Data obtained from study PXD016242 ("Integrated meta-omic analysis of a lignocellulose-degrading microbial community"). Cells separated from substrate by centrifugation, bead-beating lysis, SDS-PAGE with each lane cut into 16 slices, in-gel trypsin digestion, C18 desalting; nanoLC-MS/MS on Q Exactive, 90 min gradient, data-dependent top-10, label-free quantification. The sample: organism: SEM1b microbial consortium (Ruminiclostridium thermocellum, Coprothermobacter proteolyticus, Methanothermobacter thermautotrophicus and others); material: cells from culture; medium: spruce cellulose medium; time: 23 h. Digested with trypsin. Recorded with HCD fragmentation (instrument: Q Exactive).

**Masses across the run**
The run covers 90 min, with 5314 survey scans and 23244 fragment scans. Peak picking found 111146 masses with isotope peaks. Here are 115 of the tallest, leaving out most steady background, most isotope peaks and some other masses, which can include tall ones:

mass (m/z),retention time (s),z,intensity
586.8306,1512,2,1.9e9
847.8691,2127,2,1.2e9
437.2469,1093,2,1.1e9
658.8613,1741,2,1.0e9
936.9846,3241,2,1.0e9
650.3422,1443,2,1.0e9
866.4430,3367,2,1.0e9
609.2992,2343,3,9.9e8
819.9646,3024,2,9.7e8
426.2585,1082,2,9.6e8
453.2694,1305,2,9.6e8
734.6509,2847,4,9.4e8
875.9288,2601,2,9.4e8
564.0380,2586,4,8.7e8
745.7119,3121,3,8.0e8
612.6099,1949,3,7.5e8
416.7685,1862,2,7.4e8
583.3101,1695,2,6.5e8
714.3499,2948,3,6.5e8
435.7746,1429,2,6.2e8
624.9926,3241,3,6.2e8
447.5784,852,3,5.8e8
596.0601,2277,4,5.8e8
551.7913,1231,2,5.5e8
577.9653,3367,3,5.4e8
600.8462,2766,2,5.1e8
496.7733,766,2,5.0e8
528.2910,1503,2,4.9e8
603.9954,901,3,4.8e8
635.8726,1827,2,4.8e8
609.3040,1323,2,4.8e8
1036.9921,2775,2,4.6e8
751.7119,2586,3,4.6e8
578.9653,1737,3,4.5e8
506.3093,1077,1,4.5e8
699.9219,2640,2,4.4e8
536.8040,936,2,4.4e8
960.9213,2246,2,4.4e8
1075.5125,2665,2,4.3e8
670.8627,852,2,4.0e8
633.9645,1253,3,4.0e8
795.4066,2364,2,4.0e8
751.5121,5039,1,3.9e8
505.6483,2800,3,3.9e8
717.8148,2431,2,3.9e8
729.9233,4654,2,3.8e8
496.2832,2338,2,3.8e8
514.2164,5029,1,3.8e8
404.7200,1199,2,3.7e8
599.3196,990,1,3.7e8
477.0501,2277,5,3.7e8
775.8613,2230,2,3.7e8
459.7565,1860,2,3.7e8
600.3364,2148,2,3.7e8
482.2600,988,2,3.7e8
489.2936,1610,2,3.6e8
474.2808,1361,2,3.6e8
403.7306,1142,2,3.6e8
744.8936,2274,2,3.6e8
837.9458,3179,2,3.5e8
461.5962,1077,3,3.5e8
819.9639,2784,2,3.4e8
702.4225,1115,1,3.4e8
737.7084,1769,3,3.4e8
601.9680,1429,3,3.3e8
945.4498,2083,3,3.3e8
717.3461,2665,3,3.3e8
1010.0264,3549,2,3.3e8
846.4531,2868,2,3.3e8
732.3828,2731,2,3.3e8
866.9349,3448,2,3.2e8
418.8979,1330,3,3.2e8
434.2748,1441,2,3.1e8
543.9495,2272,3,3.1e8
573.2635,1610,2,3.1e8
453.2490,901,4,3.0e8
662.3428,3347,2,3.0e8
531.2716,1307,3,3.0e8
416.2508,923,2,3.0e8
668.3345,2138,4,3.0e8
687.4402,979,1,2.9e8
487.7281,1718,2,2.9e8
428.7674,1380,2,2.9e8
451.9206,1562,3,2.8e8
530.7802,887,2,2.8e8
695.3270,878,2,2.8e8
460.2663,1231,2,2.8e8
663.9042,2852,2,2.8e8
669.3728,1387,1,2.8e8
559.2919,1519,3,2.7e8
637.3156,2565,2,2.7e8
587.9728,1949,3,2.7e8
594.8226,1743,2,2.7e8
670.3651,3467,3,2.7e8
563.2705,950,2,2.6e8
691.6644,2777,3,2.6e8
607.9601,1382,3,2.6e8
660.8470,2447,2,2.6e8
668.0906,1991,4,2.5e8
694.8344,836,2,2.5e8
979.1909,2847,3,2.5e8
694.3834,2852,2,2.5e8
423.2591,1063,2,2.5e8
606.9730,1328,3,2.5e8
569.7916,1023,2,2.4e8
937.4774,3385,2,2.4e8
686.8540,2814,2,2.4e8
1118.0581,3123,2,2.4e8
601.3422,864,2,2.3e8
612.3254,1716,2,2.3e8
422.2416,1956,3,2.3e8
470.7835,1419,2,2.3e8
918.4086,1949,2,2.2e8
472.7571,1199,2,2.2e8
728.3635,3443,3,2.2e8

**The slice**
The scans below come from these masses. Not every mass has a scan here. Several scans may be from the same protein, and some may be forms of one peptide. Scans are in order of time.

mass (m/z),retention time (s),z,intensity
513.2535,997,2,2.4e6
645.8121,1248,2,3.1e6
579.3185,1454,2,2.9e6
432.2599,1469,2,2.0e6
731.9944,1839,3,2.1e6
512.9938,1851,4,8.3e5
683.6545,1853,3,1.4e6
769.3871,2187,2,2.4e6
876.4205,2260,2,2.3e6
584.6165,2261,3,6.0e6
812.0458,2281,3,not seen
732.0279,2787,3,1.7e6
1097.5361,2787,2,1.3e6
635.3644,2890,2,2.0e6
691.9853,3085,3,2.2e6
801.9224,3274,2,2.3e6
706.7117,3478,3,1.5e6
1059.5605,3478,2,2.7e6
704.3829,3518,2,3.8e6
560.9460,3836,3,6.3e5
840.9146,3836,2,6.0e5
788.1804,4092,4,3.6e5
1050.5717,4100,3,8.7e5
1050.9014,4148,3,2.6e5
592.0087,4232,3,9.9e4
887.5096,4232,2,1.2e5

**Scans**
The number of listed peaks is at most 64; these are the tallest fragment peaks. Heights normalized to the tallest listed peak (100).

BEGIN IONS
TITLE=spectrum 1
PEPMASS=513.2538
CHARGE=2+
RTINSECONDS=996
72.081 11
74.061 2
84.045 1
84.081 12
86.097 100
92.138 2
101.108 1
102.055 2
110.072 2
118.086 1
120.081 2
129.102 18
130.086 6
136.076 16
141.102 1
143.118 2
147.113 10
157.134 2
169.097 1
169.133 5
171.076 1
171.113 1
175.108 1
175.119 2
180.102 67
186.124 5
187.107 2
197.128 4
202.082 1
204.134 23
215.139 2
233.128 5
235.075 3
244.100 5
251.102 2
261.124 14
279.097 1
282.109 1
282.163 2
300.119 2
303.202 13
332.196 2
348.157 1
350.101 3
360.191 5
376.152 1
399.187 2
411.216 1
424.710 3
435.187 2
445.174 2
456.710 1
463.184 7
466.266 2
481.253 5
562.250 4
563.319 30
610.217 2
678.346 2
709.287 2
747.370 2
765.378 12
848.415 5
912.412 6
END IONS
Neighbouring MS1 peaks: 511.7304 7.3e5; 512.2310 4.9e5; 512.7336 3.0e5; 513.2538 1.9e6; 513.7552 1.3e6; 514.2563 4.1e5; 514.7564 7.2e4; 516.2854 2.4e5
Putative peptide: IM[+15.9949]SDPYVGK
Conf.: almost certain, 99%
Source protein: Elongation factor G (fusA, A3DIZ9, Acetivibrio thermocellus)
What each peak is:
immonium V 72.081
immonium K-NH3 84.081
immonium L/I 86.097
immonium K 101.108
y1-H2O 129.102
y1-NH3 130.086
immonium Y 136.076
y1 147.113
y2-H2O 186.124
y2-NH3 187.107
b2-CH4SO 197.128
y2 204.134
int M[+15.9949]S 235.075
b2 261.124
int SDP-H2O 282.109
y5^2+ 282.163
int SDP 300.119
y3 303.202
b3 348.157
int M[+15.9949]SD 350.101
int PYV 360.191
int DPY 376.152
b4-CH4SO 399.187
y8-CH4SO^2+ 424.710
a4 435.187
b4-H2O 445.174
y8^2+ 456.710
b4 463.184
y4 466.266
p-CH4SO^2+ 481.253
y5 563.319
y6 678.346
y7-H2O 747.370
y7 765.378
y8-CH4SO 848.415
y8 912.412

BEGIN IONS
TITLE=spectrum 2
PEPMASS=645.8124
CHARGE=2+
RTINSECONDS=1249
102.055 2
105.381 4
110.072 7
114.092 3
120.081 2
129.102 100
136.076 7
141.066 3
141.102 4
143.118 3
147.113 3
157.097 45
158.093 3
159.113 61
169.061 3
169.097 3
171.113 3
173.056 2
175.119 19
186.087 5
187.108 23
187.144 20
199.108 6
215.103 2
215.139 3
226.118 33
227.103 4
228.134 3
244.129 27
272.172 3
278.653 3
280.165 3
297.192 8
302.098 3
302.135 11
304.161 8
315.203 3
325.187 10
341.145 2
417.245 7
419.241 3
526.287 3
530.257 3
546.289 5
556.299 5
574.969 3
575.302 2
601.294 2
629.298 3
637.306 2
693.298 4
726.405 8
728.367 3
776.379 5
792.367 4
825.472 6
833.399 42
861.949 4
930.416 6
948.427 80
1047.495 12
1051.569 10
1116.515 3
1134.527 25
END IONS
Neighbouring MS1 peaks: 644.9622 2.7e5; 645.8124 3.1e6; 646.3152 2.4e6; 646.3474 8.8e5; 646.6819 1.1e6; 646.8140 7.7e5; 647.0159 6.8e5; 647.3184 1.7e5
Putative peptide: GVSVDGETEIER
Conf.: almost certain, 99%
Source protein: Elongation factor G (fusA, A3DIZ9, Acetivibrio thermocellus)
What each peak is:
immonium E 102.055
a2 129.102
b2 157.097
y1-NH3 158.093
int VS-CO 159.113
int VS-H2O 169.097
int DG 173.056
y1 175.119
int VS 187.108
int VD 215.103
b3-H2O 226.118
b3 244.129
int DGE 302.098
int SVD 302.135
y2 304.161
b4-H2O 325.187
y3 417.245
y4 546.289
y6 776.379
y7 833.399
y8-H2O 930.416
y8 948.427
y9 1047.495
b11 1116.515
y10 1134.527
Likely also present: TIKEGDKNPEVGIHFPR [z=3] - b2 215.139, y2 272.172, y3 419.241, y4 556.299, y6 726.405, y7 825.472, y9 1051.569

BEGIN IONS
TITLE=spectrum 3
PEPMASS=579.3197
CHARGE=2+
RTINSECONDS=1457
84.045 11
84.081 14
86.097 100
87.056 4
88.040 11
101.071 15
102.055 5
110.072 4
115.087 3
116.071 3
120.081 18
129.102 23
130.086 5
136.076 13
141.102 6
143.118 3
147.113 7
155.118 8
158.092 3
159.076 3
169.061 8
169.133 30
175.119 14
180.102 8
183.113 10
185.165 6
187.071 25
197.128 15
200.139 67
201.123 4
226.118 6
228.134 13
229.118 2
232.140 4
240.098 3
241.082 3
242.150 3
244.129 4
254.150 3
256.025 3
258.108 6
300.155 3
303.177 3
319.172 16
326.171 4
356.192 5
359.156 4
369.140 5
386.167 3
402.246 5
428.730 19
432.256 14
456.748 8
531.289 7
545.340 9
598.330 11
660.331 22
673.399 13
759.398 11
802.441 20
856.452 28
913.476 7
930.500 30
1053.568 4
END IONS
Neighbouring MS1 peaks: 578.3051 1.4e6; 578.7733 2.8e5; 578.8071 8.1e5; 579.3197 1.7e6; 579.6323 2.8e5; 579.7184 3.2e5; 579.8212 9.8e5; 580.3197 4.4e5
Putative peptide: NIQEQIISGR
Conf.: almost certain, 99%
Source protein: Elongation factor G (fusA, A3DIZ9, Acetivibrio thermocellus)
What each peak is:
immonium E-H2O 84.045
immonium L/I 86.097
a1 87.056
immonium Q 101.071
immonium E 102.055
y1-NH3 158.092
y1 175.119
int IS-H2O 183.113
a2 200.139
int IS 201.123
b2 228.134
y2 232.140
int QE-H2O 240.098
int IQ 242.150
int QE 258.108
y3 319.172
b3 356.192
int QEQ 386.167
y4 432.256
y8-H2O^2+ 456.748
y5 545.340
y6 673.399
y7 802.441
y8-NH3 913.476
y8 930.500

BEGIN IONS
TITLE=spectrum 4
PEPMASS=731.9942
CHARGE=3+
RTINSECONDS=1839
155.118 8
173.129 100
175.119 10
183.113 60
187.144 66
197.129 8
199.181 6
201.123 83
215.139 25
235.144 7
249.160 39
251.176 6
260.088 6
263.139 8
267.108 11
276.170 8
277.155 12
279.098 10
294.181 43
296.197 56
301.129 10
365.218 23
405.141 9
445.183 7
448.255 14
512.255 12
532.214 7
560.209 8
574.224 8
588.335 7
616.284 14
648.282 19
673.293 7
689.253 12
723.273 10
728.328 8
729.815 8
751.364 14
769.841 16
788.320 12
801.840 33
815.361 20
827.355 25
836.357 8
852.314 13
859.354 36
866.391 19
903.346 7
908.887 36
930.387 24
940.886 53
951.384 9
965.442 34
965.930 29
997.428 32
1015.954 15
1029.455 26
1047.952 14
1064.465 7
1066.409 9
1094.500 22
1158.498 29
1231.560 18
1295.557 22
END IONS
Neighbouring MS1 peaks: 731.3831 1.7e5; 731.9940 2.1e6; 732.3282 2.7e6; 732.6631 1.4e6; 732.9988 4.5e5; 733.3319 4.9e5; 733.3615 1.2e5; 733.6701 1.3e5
Putative peptide: VTLYDGSYHEVDSSEM[+15.9949]AFK
Conf.: almost certain, 99%
Source protein: Elongation factor G (fusA, A3DIZ9, Acetivibrio thermocellus)
What each peak is:
a2 173.129
y3^2+ 183.113
int TL-CO 187.144
int TL-H2O 197.129
b2 201.123
int TL 215.139
int DGS 260.088
int HE 267.108
y2-H2O 276.170
y2-NH3 277.155
int YD 279.098
y2 294.181
b3-H2O 296.197
int YH 301.129
y3 365.218
int GSYH 445.183
y4-CH4SO 448.255
y4 512.255
y11-CH4SO^2+ 616.284
y11^2+ 648.282
y6 728.328
y12^2+ 729.815
y7-CH4SO 751.364
y14-CH4SO^2+ 769.841
y14^2+ 801.840
y7 815.361
y15-CH4SO^2+ 827.355
y15^2+ 859.354
y8-CH4SO 866.391
y16-CH4SO^2+ 908.887
y8 930.387
y16^2+ 940.886
y17^2+ 997.428
y18-CH4SO^2+ 1015.954
y9 1029.455
y18^2+ 1047.952
y10-CH4SO 1094.500
y10 1158.498
y11-CH4SO 1231.560
y11 1295.557

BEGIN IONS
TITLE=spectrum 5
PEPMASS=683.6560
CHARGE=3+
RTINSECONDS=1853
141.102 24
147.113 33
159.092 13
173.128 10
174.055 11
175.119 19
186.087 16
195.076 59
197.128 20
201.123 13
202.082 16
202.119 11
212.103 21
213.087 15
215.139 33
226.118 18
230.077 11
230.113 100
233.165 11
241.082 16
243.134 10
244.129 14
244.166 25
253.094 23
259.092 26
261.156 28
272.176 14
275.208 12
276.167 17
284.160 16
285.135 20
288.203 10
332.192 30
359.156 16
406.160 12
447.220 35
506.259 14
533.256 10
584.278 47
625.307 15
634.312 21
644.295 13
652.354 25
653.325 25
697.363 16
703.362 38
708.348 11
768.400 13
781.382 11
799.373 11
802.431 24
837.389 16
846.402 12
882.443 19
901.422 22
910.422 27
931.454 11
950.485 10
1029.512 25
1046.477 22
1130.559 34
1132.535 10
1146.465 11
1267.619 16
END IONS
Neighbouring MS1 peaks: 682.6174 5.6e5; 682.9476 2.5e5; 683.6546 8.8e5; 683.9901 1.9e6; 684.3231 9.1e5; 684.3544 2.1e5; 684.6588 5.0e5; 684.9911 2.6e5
Putative peptide: TQEEFFHTFNALHDANK
Conf.: almost certain, 99%
Source protein: Chromosomal replication initiator protein DnaA (dnaA, F4LR73, Tepidanaerobacter acetatoxydans)
What each peak is:
y1 147.113
int NA 186.087
a2 202.119
b2-H2O 212.103
b2-NH3 213.087
b2 230.113
int EE-H2O 241.082
y2-NH3 244.129
int HD 253.094
int EE 259.092
y2 261.156
int FH 285.135
y3 332.192
b3 359.156
int EEF 406.160
y4 447.220
y9-H2O^2+ 506.259
y5 584.278
y11-H2O^2+ 625.307
y11^2+ 634.312
y6 697.363
y7 768.400
y13^2+ 781.382
y14-NH3^2+ 837.389
y8 882.443
y15-H2O^2+ 901.422
y15^2+ 910.422
y9 1029.512
y10 1130.559
y11 1267.619

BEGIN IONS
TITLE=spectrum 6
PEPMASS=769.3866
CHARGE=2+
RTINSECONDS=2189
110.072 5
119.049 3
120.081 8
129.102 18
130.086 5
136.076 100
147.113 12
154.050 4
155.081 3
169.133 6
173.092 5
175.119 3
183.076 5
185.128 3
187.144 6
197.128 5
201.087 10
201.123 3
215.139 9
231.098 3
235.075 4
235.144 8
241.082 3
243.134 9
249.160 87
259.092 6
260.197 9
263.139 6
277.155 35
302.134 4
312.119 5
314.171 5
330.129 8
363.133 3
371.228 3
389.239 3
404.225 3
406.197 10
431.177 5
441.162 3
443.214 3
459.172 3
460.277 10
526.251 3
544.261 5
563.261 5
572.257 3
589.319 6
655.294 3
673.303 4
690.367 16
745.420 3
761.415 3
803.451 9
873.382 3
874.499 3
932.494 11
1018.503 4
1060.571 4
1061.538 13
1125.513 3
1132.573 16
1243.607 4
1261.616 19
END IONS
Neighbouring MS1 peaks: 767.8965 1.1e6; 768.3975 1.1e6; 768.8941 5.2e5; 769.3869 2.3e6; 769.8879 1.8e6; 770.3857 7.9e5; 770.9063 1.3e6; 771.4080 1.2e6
Putative peptide: YLEGE[+14.0157]EITEAEIK
Conf.: about even, 60%
Also possible: none of these (about even, 40%)
Source protein: Elongation factor G (fusA, A3DIZ9, Acetivibrio thermocellus), if the peptide is right
What each peak is:
y1-H2O 129.102
y1-NH3 130.086
immonium Y 136.076
y1 147.113
int GE[+14.0157]-CO 173.092
int GE[+14.0157]-H2O 183.076
int IT-CO 187.144
int IT-H2O 197.128
int GE[+14.0157] 201.087
int IT 215.139
int TE 231.098
int LE 243.134
a2 249.160
y2 260.197
b2 277.155
int TEA 302.134
int EGE[+14.0157]-H2O 312.119
int AEI 314.171
int EGE[+14.0157] 330.129
y3-H2O 371.228
y3 389.239
b3 406.197
int TEAE 431.177
int LEGE[+14.0157] 443.214
int EGE[+14.0157]E 459.172
y4 460.277
y5 589.319
y6 690.367
y7 803.451
y8 932.494
y10 1132.573
y11-H2O 1243.607
y11 1261.616

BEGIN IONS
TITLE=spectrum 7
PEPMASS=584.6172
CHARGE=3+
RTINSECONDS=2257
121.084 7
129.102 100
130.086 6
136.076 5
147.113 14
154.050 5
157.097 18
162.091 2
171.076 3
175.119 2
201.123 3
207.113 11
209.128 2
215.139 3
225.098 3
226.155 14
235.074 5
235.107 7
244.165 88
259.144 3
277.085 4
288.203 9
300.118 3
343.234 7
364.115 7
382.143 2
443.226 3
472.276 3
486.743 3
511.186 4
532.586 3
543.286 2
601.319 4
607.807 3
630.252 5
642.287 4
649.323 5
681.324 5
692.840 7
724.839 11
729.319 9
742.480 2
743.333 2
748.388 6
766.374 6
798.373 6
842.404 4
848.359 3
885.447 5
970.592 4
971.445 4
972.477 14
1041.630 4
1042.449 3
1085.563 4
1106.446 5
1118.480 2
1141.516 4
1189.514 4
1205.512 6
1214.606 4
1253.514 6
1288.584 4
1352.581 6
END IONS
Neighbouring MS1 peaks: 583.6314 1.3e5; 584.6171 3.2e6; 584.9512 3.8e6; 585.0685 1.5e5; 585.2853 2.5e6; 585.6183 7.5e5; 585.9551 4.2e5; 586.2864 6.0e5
Putative peptide: GVFSM[+15.9949]EISHFEEVPK
Conf.: almost certain, 99%
Source protein: Elongation factor G (fusA, A3DIZ9, Acetivibrio thermocellus)
What each peak is:
a2 129.102
y1-NH3 130.086
y1 147.113
b2 157.097
int IS 201.123
int FS-CO 207.113
int SH 225.098
y2-H2O 226.155
int SM[+15.9949] 235.074
int FS 235.107
y2 244.165
int M[+15.9949]E 277.085
y3 343.234
int SM[+15.9949]E 364.115
int FSM[+15.9949] 382.143
y7^2+ 443.226
y4 472.276
y8^2+ 486.743
int FSM[+15.9949]E 511.186
y13^3+ 532.586
y9^2+ 543.286
y5 601.319
y10^2+ 607.807
y11-CH4SO^2+ 649.323
y11^2+ 681.324
y12-CH4SO^2+ 692.840
y12^2+ 724.839
y6 748.388
y13-CH4SO^2+ 766.374
y13^2+ 798.373
y7 885.447
y8 972.477
y9 1085.563
y10 1214.606

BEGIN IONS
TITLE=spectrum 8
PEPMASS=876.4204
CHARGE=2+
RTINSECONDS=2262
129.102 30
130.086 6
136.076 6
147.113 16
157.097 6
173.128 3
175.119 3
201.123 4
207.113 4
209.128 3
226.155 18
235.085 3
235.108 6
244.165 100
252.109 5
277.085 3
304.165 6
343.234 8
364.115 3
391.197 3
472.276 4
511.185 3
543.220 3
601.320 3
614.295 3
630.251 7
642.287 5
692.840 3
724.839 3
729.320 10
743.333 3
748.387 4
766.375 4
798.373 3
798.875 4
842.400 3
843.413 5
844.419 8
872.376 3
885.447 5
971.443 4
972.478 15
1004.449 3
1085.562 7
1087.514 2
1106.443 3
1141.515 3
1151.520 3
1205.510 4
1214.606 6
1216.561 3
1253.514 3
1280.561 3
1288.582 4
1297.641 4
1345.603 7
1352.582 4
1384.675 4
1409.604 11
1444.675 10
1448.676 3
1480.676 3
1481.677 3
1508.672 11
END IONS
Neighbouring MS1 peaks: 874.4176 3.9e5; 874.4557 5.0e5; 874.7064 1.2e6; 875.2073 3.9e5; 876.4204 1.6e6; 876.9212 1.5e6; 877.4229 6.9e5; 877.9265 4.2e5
The same neutral mass as scan 7, at another charge and at about the same time. Recurring here: scan 7's y5, y6, y7, y8, y9, y10, y12^2+ and y13^2+.
Putative peptide: GVFSM[+15.9949]EISHFEEVPK
Conf.: almost certain, 99%
Source protein: Elongation factor G (fusA, A3DIZ9, Acetivibrio thermocellus)
What each peak is:
a2 129.102
y1-NH3 130.086
y1 147.113
b2 157.097
int IS-CO 173.128
int IS 201.123
int FS-CO 207.113
y2-H2O 226.155
int FS 235.108
y2 244.165
int M[+15.9949]E 277.085
b3 304.165
y3 343.234
int SM[+15.9949]E 364.115
b4 391.197
y4 472.276
int FSM[+15.9949]E 511.185
int HFEE 543.220
y5 601.320
y12-CH4SO^2+ 692.840
y12^2+ 724.839
y6 748.387
y13-CH4SO^2+ 766.375
y13^2+ 798.373
y13^2+ M+1 798.875
p-CH4SO^2+ 844.419
y7 885.447
y8 972.478
b9 1004.449
y9 1085.562
b10-CH4SO 1087.514
b10 1151.520
y10 1214.606
b11-CH4SO 1216.561
b11 1280.561
y11-CH4SO 1297.641
b12-CH4SO 1345.603
y12-CH4SO 1384.675
b12 1409.604
b13-CH4SO 1444.675
y12 1448.676
a13 1480.676
a13 M+1 1481.677
b13 1508.672

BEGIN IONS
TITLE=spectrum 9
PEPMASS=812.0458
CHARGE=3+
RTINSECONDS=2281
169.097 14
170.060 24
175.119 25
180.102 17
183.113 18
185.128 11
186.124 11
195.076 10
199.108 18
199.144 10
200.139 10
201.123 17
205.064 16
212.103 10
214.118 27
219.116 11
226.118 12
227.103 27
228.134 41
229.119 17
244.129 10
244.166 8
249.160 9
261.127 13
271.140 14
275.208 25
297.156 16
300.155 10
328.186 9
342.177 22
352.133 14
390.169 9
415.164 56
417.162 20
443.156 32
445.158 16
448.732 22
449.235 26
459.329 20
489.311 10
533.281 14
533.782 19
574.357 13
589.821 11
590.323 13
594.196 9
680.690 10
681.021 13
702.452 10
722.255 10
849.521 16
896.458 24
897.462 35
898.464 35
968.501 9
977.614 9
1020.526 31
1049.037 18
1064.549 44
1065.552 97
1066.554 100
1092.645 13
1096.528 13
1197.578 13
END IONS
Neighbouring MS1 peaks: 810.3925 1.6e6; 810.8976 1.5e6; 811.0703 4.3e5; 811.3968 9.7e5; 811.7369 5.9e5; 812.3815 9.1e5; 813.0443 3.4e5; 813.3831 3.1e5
Putative peptide: unknown

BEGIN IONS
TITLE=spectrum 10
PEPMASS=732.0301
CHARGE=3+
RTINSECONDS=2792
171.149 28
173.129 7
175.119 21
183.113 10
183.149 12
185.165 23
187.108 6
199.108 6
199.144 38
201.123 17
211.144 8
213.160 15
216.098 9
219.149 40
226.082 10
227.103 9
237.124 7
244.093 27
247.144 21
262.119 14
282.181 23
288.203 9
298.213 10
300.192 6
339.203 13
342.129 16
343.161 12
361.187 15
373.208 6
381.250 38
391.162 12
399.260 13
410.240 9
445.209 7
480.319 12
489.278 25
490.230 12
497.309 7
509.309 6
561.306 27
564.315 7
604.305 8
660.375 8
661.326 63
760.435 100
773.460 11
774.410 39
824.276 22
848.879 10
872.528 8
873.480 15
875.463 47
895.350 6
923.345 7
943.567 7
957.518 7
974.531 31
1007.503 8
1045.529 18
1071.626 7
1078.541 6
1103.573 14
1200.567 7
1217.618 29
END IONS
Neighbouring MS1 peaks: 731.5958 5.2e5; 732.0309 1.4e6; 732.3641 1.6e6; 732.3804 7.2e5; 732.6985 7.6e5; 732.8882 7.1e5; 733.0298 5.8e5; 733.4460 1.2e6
Putative peptide: VVVTVPEDYM[+15.9949]GDVIGDLNSR
Conf.: almost certain, 99%
Source protein: Elongation factor G (fusA, A3DIZ9, Acetivibrio thermocellus)
What each peak is:
a2 171.149
y1 175.119
b2 199.144
int VVT-H2O 282.181
b3 298.213
int VVT 300.192
int PED 342.129
int DLN 343.161
b4-H2O 381.250
b4 399.260
b5-H2O 480.319
y4 489.278
y5 604.305
y6 661.326
y7 774.410
y15^2+ 848.879
y8 873.480
y10 1045.529

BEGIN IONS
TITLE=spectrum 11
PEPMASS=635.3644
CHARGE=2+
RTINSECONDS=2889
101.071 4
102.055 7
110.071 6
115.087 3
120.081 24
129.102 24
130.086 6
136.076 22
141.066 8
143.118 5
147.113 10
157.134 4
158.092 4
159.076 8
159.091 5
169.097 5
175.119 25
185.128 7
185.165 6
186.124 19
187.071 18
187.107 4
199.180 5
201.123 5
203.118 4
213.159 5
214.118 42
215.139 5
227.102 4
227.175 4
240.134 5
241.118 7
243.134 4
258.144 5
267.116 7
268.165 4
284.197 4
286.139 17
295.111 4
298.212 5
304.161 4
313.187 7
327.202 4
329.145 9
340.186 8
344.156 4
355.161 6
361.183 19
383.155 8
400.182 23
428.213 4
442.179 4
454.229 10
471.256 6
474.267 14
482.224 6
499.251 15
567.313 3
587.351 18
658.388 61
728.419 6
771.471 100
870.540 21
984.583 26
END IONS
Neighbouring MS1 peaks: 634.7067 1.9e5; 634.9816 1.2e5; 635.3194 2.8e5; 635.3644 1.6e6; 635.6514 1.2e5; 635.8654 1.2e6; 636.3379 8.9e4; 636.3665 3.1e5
Putative peptide: ADVNVIALIGER
Conf.: almost certain, 99%
Source protein: Type 3 secretion system ATPase (Cthe_0468, A3DCM7, Acetivibrio thermocellus)
What each peak is:
immonium E 102.055
int IA-CO 157.134
y1-NH3 158.092
a2 159.076
y1 175.119
int IA 185.128
int VI-CO 185.165
int VN-CO 186.124
b2 187.071
int LI-CO 199.180
int VI 213.159
int VN 214.118
int LI 227.175
a3 258.144
int VIA 284.197
b3 286.139
int IAL 298.212
y2 304.161
int VNV 313.187
int NVI 327.202
int DVN 329.145
y3-NH3 344.156
y3 361.183
b4-NH3 383.155
b4 400.182
int DVNV 428.213
a5 471.256
y4 474.267
b5-NH3 482.224
b5 499.251
y5 587.351
y6 658.388
y7 771.471
y8 870.540
y9 984.583

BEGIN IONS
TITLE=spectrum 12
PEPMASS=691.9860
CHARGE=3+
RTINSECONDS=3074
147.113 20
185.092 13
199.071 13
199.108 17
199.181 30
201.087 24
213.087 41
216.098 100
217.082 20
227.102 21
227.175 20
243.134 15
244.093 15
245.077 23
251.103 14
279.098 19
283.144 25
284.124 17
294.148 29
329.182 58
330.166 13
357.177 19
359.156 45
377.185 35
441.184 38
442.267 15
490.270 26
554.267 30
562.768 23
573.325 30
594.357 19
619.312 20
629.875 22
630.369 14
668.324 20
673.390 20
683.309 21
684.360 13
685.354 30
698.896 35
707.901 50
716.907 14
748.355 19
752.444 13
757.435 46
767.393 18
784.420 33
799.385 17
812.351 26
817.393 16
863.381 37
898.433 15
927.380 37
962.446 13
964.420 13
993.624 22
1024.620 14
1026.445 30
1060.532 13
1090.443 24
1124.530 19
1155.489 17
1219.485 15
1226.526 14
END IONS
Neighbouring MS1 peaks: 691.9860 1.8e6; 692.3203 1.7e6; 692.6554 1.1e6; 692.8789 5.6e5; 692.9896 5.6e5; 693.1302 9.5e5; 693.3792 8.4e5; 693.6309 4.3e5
Putative peptide: TNLLENVAEYDEELM[+15.9949]M[+15.9949]K
Conf.: almost certain, 99%
Source protein: Elongation factor G (fusA, A3DIZ9, Acetivibrio thermocellus)
What each peak is:
y1 147.113
b2-NH3 199.071
b2 216.098
y2 294.148
b3 329.182
int LEN 357.177
y3-CH4SO 377.185
y3 441.184
b4 442.267
y4-CH4SO 490.270
y4 554.267
y5-CH4SO 619.312
b6-NH3 668.324
y5 683.309
b6 685.354
y6-CH4SO 748.355
b7-NH3 767.393
b7 784.420
y6 812.351
y7-CH4SO 863.381
y7 927.380
y8-CH4SO 1026.445
y8 1090.443
y9-CH4SO 1155.489
y9 1219.485
y10-CH4SO 1226.526

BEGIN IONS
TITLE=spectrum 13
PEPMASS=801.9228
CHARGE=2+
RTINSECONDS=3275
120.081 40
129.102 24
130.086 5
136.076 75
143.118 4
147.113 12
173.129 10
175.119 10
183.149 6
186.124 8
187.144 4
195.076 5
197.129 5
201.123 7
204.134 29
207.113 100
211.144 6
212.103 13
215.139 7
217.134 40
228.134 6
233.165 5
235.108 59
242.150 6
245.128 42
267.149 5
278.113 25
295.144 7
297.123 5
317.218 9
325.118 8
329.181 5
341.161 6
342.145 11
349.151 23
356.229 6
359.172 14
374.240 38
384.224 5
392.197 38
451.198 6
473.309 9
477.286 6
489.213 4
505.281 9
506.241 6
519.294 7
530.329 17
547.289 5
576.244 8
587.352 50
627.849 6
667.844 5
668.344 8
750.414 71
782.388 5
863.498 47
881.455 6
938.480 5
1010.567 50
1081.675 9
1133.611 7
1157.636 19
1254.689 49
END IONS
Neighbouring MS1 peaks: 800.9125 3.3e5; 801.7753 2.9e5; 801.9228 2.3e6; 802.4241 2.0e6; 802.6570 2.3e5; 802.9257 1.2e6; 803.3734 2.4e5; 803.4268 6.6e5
Putative peptide: AYNPFFIYGGVGLGK
Conf.: almost certain, 99%
Source protein: Chromosomal replication initiator protein DnaA (dnaA, F4LR73, Tepidanaerobacter acetatoxydans)
What each peak is:
immonium F 120.081
y1-H2O 129.102
y1-NH3 130.086
immonium Y 136.076
y1 147.113
y2-H2O 186.124
y2 204.134
a2 207.113
int NP 212.103
int PF-CO 217.134
int GLG 228.134
b2 235.108
int PF 245.128
int FF-CO 267.149
int YN 278.113
int FF 295.144
y3 317.218
b3 349.151
y4-H2O 356.229
int NPF 359.172
y4 374.240
int PFF 392.197
y5 473.309
int PFFI 505.281
int NPFF 506.241
y6 530.329
b5-NH3 576.244
y7 587.352
y12^2+ 627.849
int PFFIY 668.344
y8 750.414
y9 863.498
y10 1010.567
y11 1157.636
y12 1254.689

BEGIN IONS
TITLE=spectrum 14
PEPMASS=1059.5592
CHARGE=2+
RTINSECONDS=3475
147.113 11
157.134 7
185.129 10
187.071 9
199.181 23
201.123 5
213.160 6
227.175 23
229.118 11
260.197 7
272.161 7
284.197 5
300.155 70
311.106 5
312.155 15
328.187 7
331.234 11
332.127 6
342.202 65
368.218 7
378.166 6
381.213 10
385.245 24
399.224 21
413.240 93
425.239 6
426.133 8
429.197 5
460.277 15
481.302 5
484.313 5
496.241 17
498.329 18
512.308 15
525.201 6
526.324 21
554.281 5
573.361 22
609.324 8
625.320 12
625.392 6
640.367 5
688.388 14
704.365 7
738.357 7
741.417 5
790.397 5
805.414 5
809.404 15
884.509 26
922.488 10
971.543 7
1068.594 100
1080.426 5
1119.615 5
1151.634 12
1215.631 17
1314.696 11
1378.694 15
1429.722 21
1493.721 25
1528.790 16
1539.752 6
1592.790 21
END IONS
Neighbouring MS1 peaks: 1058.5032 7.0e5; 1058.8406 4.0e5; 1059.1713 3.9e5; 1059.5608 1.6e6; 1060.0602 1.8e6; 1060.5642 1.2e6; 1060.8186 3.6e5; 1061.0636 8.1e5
Putative peptide: LLDAIVDYM[+15.9949]PSPVDIEAIK
Conf.: almost certain, 99%
Source protein: Elongation factor G (fusA, A3DIZ9, Acetivibrio thermocellus)
What each peak is:
y1 147.113
int AI-CO 157.134
int AI 185.129
int DA 187.071
a2 199.181
int LD-CO 201.123
int IV 213.160
b2 227.175
int LD 229.118
y2 260.197
int AIV 284.197
int LDA 300.155
int YM[+15.9949] 311.106
int PVD 312.155
int IVD 328.187
y3 331.234
int M[+15.9949]PS 332.127
b3 342.202
int VDY 378.166
int PSPV 381.213
a4 385.245
int DAIV 399.224
b4 413.240
int PVDI 425.239
int DYM[+15.9949] 426.133
int DIEA 429.197
y4 460.277
int PSPVD 496.241
a5 498.329
int VDYM[+15.9949] 525.201
b5 526.324
int PVDIE 554.281
y5 573.361
int PSPVDI 609.324
int PVDIEA 625.320
b6 625.392
y6 688.388
y13-H2O^2+ 738.357
y8 884.509
y9 971.543
y10 1068.594
y11-CH4SO 1151.634
y11 1215.631
y12-CH4SO 1314.696
y12 1378.694
y13-CH4SO 1429.722
y13 1493.721
y14-CH4SO 1528.790
y14 1592.790

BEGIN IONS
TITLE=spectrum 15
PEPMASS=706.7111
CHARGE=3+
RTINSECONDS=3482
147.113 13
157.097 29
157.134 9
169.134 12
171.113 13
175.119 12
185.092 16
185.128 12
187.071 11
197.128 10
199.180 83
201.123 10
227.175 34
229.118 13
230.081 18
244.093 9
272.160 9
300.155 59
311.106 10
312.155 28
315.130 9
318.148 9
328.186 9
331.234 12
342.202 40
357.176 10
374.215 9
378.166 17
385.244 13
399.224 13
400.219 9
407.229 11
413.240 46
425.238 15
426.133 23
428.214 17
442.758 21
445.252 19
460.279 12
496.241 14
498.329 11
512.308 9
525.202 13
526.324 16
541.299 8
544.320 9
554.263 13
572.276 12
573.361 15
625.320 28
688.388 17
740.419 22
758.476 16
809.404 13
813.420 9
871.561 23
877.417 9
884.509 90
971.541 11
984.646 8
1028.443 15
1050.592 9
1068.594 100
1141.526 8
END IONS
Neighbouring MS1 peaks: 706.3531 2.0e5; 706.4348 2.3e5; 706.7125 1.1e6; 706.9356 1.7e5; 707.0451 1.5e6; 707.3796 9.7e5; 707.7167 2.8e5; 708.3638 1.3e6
Same neutral mass as scan 14, in a different charge state and at about the same time. The peaks in common include scan 14's y1, y3, y4, y5, y6, y8, y9 and y10.
Putative peptide: LLDAIVDYM[+15.9949]PSPVDIEAIK
Conf.: almost certain, 99%
Source protein: Elongation factor G (fusA, A3DIZ9, Acetivibrio thermocellus)
What each peak is:
y1 147.113
int PS-CO 157.097
int AI-CO 157.134
int PV-CO 169.134
int PS 185.092
int AI 185.128
int DA 187.071
int PV 197.128
a2 199.180
int LD-CO 201.123
b2 227.175
int LD 229.118
int LDA 300.155
int YM[+15.9949] 311.106
int PVD 312.155
int IVD 328.186
y3 331.234
b3 342.202
int VDY 378.166
a4 385.244
int DAIV 399.224
b4 413.240
int PVDI 425.238
int DYM[+15.9949] 426.133
y8^2+ 442.758
y4 460.279
int PSPVD 496.241
a5 498.329
int VDYM[+15.9949] 525.202
b5 526.324
y5 573.361
int PVDIEA 625.320
y6 688.388
b7 740.419
y8 884.509
y9 971.541
y10-H2O 1050.592
y10 1068.594

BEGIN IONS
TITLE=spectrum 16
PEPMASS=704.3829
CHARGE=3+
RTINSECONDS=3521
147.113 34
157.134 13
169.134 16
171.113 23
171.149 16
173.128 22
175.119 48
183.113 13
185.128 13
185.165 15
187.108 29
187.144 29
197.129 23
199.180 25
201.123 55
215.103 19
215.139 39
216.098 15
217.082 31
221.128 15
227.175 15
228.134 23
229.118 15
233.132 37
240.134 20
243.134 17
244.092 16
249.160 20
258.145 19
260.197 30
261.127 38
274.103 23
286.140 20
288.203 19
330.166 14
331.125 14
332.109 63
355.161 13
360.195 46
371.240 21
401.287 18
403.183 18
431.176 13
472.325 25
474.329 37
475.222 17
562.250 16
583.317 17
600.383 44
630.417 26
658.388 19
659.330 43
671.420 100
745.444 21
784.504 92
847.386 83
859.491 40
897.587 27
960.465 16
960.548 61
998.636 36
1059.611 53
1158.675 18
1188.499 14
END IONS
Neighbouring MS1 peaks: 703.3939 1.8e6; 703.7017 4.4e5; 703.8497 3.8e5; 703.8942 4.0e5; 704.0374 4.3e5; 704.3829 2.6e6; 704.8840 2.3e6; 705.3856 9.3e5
Putative peptide: no reliable match

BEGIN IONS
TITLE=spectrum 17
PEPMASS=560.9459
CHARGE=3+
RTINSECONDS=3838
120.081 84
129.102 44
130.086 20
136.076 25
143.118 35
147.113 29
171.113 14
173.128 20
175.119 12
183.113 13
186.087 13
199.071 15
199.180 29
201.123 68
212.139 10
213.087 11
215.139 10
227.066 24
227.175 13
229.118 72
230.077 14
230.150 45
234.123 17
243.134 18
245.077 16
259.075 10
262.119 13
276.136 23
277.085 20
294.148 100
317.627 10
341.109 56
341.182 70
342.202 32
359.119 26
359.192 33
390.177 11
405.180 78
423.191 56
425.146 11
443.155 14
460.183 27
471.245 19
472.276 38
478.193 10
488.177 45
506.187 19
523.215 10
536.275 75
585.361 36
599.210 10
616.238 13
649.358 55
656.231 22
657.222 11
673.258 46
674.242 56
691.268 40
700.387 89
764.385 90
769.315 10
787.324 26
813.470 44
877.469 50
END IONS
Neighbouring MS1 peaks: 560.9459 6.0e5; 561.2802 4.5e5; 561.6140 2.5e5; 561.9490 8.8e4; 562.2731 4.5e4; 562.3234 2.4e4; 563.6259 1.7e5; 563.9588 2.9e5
Putative peptide: EDNFQGIIDLIEM[+15.9949]K
Conf.: almost certain, 99%
Source protein: Elongation factor G (fusA, A3DIZ9, Acetivibrio thermocellus)
What each peak is:
immonium F 120.081
y1-H2O 129.102
y1-NH3 130.086
int GI-CO 143.118
y1 147.113
int GI 171.113
int QG 186.087
int II-CO 199.180
int ID-CO 201.123
int IE-CO 215.139
b2-H2O 227.066
int II 227.175
int ID 229.118
int DN 230.077
y2-CH4SO 230.150
int NF-CO 234.123
int IE 243.134
b2 245.077
int EM[+15.9949]-H2O 259.075
int NF 262.119
y2-H2O 276.136
int EM[+15.9949] 277.085
y2 294.148
b3-H2O 341.109
int IID 342.202
b3 359.119
y3-CH4SO 359.192
int NFQ 390.177
y3-H2O 405.180
y3 423.191
int DLIE 471.245
y4-CH4SO 472.276
a4 478.193
b4-H2O 488.177
b4 506.187
y4 536.275
y5-CH4SO 585.361
b5-H2O 616.238
y5 649.358
b6-H2O 673.258
b6-NH3 674.242
b6 691.268
y6-CH4SO 700.387
y6 764.385
b7-NH3 787.324
y7-CH4SO 813.470
y7 877.469

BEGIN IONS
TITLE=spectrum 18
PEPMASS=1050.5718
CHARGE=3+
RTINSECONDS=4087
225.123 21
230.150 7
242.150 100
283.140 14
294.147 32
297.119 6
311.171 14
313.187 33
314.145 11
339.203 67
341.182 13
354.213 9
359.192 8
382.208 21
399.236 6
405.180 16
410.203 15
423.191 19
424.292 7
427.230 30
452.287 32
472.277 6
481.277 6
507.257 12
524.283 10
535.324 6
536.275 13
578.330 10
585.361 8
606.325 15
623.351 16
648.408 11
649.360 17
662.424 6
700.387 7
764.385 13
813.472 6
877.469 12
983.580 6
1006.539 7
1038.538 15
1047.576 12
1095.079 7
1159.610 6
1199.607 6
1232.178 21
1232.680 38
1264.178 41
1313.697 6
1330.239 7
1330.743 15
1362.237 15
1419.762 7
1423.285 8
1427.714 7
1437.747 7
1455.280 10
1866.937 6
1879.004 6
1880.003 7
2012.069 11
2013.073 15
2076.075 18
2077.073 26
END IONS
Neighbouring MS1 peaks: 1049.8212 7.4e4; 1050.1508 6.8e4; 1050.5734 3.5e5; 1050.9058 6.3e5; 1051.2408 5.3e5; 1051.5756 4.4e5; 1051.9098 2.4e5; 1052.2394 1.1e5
Against scan 17, the neutral mass is about 1468.88 Da heavier. Recurring here: that scan's y2, y3, y4, y5, y6 and y7.
Putative peptide: LQANPVPIQLPIGKEDNFQGIIDLIEM[+15.9949]K
Conf.: almost certain, 99%
Source protein: Elongation factor G (fusA, A3DIZ9, Acetivibrio thermocellus)
What each peak is:
b2-NH3 225.123
y2-CH4SO 230.150
b2 242.150
int ANP 283.140
y2 294.147
int NPV 311.171
b3 313.187
int QAN 314.145
int PIQ 339.203
y3-CH4SO 359.192
int ANPV 382.208
a4 399.236
y3-H2O 405.180
b4-NH3 410.203
y3 423.191
b4 427.230
int PIQL 452.287
y4-CH4SO 472.277
b5-NH3 507.257
b5 524.283
int PVPIQ 535.324
y4 536.275
y5-CH4SO 585.361
b6-NH3 606.325
b6 623.351
int PVPIQL 648.408
y5 649.360
int PIQLPI 662.424
y6-CH4SO 700.387
y6 764.385
y7-CH4SO 813.472
y7 877.469
y9-CH4SO 983.580
y18-CH4SO^2+ 1006.539
y18^2+ 1038.538
y9 1047.576
y19^2+ 1095.079
y22-CH4SO^2+ 1232.178
y22-CH4SO^2+ M+1 1232.680
y22^2+ 1264.178
y24-CH4SO^2+ 1330.239
y24-CH4SO^2+ M+1 1330.743
y24^2+ 1362.237
b26-H2O^2+ 1419.762
y18-CH4SO 2012.069
y18-CH4SO M+1 2013.073
y18 2076.075
y18 M+1 2077.073

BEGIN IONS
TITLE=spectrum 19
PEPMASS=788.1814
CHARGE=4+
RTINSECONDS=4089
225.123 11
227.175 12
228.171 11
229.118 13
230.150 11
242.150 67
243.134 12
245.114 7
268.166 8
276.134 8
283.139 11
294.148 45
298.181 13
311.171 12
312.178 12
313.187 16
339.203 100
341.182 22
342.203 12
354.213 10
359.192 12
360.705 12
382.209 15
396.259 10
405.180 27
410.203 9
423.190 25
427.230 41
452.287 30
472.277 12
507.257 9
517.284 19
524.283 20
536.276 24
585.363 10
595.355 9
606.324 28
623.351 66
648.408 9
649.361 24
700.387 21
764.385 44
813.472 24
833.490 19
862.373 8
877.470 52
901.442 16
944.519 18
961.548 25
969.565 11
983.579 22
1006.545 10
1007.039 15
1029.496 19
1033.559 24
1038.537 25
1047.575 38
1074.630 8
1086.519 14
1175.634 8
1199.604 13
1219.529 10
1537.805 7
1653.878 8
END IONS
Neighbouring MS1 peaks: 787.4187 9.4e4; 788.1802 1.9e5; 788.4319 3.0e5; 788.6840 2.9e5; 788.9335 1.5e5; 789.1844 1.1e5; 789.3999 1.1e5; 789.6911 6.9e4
Same neutral mass as scan 18, in a different charge state and at about the same time. The peaks in common include scan 18's y2, y3, y4, y5, y6, y7, y9 and y18^2+.
Putative peptide: LQANPVPIQLPIGKEDNFQGIIDLIEM[+15.9949]K
Conf.: almost certain, 99%
Source protein: Elongation factor G (fusA, A3DIZ9, Acetivibrio thermocellus)
What each peak is:
b2-NH3 225.123
int II 227.175
int ID 229.118
y2-CH4SO 230.150
b2 242.150
int IE 243.134
int PIG 268.166
int FQ 276.134
int ANP 283.139
y2 294.148
int NPV 311.171
b3 313.187
int PIQ 339.203
int IID 342.203
y3-CH4SO 359.192
int ANPV 382.209
int PIGK 396.259
y3-H2O 405.180
b4-NH3 410.203
y3 423.190
b4 427.230
int PIQL 452.287
y4-CH4SO 472.277
b5-NH3 507.257
b5 524.283
y4 536.276
y5-CH4SO 585.363
a6 595.355
b6-NH3 606.324
b6 623.351
int PVPIQL 648.408
y5 649.361
y6-CH4SO 700.387
y6 764.385
y7-CH4SO 813.472
b8 833.490
y7 877.470
b9-NH3 944.519
b9 961.548
y9-CH4SO 983.579
y18-CH4SO^2+ 1006.545
y18-CH4SO^2+ M+1 1007.039
y18^2+ 1038.537
y9 1047.575
b10 1074.630
y10 1175.634

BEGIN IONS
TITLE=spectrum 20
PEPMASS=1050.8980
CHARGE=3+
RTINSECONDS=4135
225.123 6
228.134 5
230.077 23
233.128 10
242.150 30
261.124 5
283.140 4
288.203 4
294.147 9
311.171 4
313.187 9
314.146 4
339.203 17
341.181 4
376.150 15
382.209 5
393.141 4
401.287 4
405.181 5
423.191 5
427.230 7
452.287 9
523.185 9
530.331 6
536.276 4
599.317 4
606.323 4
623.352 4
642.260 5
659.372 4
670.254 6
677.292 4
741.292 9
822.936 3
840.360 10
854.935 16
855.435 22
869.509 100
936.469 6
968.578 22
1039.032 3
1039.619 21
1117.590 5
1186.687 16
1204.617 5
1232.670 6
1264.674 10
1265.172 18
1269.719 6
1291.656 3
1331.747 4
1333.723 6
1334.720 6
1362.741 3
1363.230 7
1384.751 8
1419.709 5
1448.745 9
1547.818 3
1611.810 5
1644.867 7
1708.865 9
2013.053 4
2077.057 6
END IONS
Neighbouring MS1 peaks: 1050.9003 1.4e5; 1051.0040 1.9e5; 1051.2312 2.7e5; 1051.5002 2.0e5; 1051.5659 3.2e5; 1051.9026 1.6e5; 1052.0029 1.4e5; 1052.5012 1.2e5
Putative peptide: LQANPVPIQLPIGKEDNFQ[+0.9840]GIIDLIEM[+15.9949]K
Conf.: about even, 45%
Also possible: LQANPVPIQLPIGKEDN[+0.9840]FQGIIDLIEM[+15.9949]K (less likely, 35%); none of these (less likely, 20%)
Source protein: Elongation factor G (fusA, A3DIZ9, Acetivibrio thermocellus), if the peptide is right
What each peak is (top candidate):
b2-NH3 225.123
b2 242.150
y2 294.147
b3 313.187
y3-H2O 405.181
y3 423.191
b4 427.230
y4 536.276
b6-NH3 606.323
b6 623.352
y18^2+ 1039.032
y22-CH4SO^2+ 1232.670
y22^2+ 1264.674
y22^2+ M+1 1265.172
y24^2+ 1362.741
y12-H2O 1419.709
y18-CH4SO 2013.053
y18 2077.057

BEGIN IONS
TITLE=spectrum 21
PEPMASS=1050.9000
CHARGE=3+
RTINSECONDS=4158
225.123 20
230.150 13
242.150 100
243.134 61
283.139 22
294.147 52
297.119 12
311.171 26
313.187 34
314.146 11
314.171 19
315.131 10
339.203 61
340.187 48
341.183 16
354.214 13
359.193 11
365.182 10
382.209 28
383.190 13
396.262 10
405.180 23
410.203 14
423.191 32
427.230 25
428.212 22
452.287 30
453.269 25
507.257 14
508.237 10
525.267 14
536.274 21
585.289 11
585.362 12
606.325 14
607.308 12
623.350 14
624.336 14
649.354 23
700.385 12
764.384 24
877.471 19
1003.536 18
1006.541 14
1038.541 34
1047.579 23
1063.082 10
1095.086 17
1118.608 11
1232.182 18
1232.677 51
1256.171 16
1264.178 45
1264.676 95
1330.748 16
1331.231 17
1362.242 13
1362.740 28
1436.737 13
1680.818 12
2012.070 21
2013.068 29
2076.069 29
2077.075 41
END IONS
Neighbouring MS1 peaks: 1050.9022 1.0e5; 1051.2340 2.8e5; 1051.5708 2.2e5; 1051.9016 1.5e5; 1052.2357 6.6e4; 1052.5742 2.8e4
Relative to scan 19, this peptide measures about 0.98 Da heavier. Recurring here: scan 19's y2, y3, y4, y5, y6, y7, y9 and y18^2+. Shifted by that mass: that scan's b4 to 428.212, b5 to 525.267, b6 to 624.336.
Putative peptide: LQAN[+0.9840]PVPIQLPIGKEDNFQGIIDLIEM[+15.9949]K
Conf.: more likely than not, 75%
Also possible: LQ[+0.9840]ANPVPIQLPIGKEDNFQGIIDLIEM[+15.9949]K (less likely, 10%); none of these (less likely, 15%)
Source protein: Elongation factor G (fusA, A3DIZ9, Acetivibrio thermocellus)
What each peak is (top candidate):
b2-NH3 225.123
y2-CH4SO 230.150
b2 242.150
int IE 243.134
y2 294.147
b3 313.187
int QAN[+0.9840] 315.131
int PIQ 339.203
y3-CH4SO 359.193
int AN[+0.9840]PV 383.190
int PIGK 396.262
y3-H2O 405.180
b4-H2O 410.203
y3 423.191
b4 428.212
int PIQL 452.287
b5-H2O 507.257
b5-NH3 508.237
b5 525.267
y4 536.274
y5-CH4SO 585.362
b6-H2O 606.325
b6-NH3 607.308
b6 624.336
y5 649.354
y6-CH4SO 700.385
y6 764.384
y7 877.471
y18-CH4SO^2+ 1006.541
y18^2+ 1038.541
y9 1047.579
y19-CH4SO^2+ 1063.082
y19^2+ 1095.086
y22-CH4SO^2+ 1232.182
y22^2+ 1264.178
y22^2+ M+1 1264.676
y24^2+ 1362.242
y24^2+ M+1 1362.740
y12 1436.737
y14 1680.818
y18-CH4SO 2012.070
y18-CH4SO M+1 2013.068
y18 2076.069
y18 M+1 2077.075

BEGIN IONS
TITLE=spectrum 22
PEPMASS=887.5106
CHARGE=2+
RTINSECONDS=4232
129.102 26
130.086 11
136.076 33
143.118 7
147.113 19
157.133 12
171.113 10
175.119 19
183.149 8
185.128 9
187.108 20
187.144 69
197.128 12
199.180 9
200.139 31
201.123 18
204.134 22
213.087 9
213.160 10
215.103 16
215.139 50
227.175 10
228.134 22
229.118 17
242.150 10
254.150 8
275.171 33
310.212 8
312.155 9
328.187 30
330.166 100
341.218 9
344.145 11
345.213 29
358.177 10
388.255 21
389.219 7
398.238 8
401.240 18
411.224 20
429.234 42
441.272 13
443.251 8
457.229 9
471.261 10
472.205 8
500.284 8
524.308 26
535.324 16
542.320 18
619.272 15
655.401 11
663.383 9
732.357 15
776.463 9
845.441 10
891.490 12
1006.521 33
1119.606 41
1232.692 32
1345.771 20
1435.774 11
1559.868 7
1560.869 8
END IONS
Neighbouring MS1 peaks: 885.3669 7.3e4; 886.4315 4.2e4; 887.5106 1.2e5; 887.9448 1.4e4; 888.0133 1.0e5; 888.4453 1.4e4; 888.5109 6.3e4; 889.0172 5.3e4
Putative peptide: TIDVLLIDDIQFIAGK
Conf.: almost certain, 99%
Source protein: Chromosomal replication initiator protein DnaA (dnaA, F4LR73, Tepidanaerobacter acetatoxydans)
What each peak is:
y1-H2O 129.102
y1-NH3 130.086
y1 147.113
int IA-CO 157.133
int IA 185.128
y2-NH3 187.108
a2 187.144
b2-H2O 197.128
int LL-CO 199.180
int ID-CO 201.123
y2 204.134
int VL 213.160
int DV 215.103
b2 215.139
int LL 227.175
int ID 229.118
int IQ 242.150
y3 275.171
b3-H2O 312.155
int IDV 328.187
b3 330.166
int IDD 344.145
y4 388.255
int IQF 389.219
a4 401.240
b4-H2O 411.224
b4 429.234
int IDVL 441.272
int LIDD 457.229
int DDIQ 472.205
b5-H2O 524.308
y5 535.324
b5 542.320
b6 655.401
y6 663.383
y7 776.463
y8 891.490
y9 1006.521
y10 1119.606
y11 1232.692
y12 1345.771
y14 1559.868
y14 M+1 1560.869

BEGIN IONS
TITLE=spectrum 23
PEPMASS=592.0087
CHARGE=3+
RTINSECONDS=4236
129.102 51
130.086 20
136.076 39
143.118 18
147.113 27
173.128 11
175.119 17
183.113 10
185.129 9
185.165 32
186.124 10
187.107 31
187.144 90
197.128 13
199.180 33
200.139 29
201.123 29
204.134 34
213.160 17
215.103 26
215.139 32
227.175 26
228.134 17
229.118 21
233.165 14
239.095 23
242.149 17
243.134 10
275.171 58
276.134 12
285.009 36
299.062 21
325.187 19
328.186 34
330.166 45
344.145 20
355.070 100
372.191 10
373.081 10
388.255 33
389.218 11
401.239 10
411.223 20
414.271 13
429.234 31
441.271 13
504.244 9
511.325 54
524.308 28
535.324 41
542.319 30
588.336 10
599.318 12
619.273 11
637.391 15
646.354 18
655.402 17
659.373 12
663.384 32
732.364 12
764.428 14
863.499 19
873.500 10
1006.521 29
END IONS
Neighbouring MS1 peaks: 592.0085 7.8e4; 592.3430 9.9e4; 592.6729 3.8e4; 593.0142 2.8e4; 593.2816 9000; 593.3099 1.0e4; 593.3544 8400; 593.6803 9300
Same neutral mass as scan 22, in a different charge state and at about the same time. Shared peaks include scan 22's b6, y1, y2, y3, y4, y5, y6 and y9.
Putative peptide: TIDVLLIDDIQFIAGK
Conf.: almost certain, 99%
Source protein: Chromosomal replication initiator protein DnaA (dnaA, F4LR73, Tepidanaerobacter acetatoxydans)
What each peak is:
y1-H2O 129.102
y1-NH3 130.086
y1 147.113
int IA 185.129
int VL-CO 185.165
y2-H2O 186.124
y2-NH3 187.107
a2 187.144
b2-H2O 197.128
int LL-CO 199.180
int ID-CO 201.123
y2 204.134
int VL 213.160
int DV 215.103
b2 215.139
int LL 227.175
int ID 229.118
int IQ 242.149
y3 275.171
int QF 276.134
int IDV 328.186
b3 330.166
int IDD 344.145
y4 388.255
int IQF 389.218
a4 401.239
b4-H2O 411.223
b4 429.234
int IDVL 441.271
int DIQF 504.244
b5-H2O 524.308
y5 535.324
b5 542.319
b6-H2O 637.391
y6-NH3 646.354
b6 655.402
y6 663.384
y9 1006.521

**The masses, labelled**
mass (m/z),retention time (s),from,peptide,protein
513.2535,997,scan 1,IM[+15.9949]SDPYVGK,fusA
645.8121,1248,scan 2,GVSVDGETEIER,fusA
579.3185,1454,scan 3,NIQEQIISGR,fusA
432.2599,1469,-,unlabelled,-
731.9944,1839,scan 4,VTLYDGSYHEVDSSEM[+15.9949]AFK,fusA
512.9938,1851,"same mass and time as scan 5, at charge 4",TQEEFFHTFNALHDANK,dnaA
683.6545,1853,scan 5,TQEEFFHTFNALHDANK,dnaA
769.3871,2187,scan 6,YLEGE[+14.0157]EITEAEIK (uncertain),"fusA, if the peptide is right"
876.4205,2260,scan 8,GVFSM[+15.9949]EISHFEEVPK,fusA
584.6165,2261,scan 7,GVFSM[+15.9949]EISHFEEVPK,fusA
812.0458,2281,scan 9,unlabelled,-
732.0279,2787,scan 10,VVVTVPEDYM[+15.9949]GDVIGDLNSR,fusA
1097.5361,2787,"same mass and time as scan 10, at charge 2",VVVTVPEDYM[+15.9949]GDVIGDLNSR,fusA
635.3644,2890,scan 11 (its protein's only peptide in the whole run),ADVNVIALIGER,Type 3 secretion system ATPase (A3DCM7) (rests on one peptide)
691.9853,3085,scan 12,TNLLENVAEYDEELM[+15.9949]M[+15.9949]K,fusA
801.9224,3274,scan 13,AYNPFFIYGGVGLGK,dnaA
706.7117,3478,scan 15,LLDAIVDYM[+15.9949]PSPVDIEAIK,fusA
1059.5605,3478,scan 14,LLDAIVDYM[+15.9949]PSPVDIEAIK,fusA
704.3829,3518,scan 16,unlabelled,-
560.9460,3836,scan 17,EDNFQGIIDLIEM[+15.9949]K,fusA
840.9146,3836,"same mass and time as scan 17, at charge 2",EDNFQGIIDLIEM[+15.9949]K,fusA
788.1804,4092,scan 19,LQANPVPIQLPIGKEDNFQGIIDLIEM[+15.9949]K,fusA
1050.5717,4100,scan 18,LQANPVPIQLPIGKEDNFQGIIDLIEM[+15.9949]K,fusA
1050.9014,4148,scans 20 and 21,LQAN[+0.9840]PVPIQLPIGKEDNFQGIIDLIEM[+15.9949]K (site uncertain),fusA
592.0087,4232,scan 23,TIDVLLIDDIQFIAGK,dnaA
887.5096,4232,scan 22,TIDVLLIDDIQFIAGK,dnaA

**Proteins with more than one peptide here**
- Scans 1, 2, 3, 4, 7, 8, 10, 12, 14, 15, 17, 18, 19 and 21: 10 peptides of Elongation factor G (fusA, A3DIZ9, Acetivibrio thermocellus). These scans cover residues 155-182, 212-228, 270-300, 315-323, 563-581, 606-625 and 665-689 of its 697 residues. Scans 6 and 20 may belong here too.
- Scans 5, 13, 22 and 23: 3 peptides of Chromosomal replication initiator protein DnaA (dnaA, F4LR73, Tepidanaerobacter acetatoxydans). These scans cover residues 148-162, 212-227 and 230-246 of its 453 residues.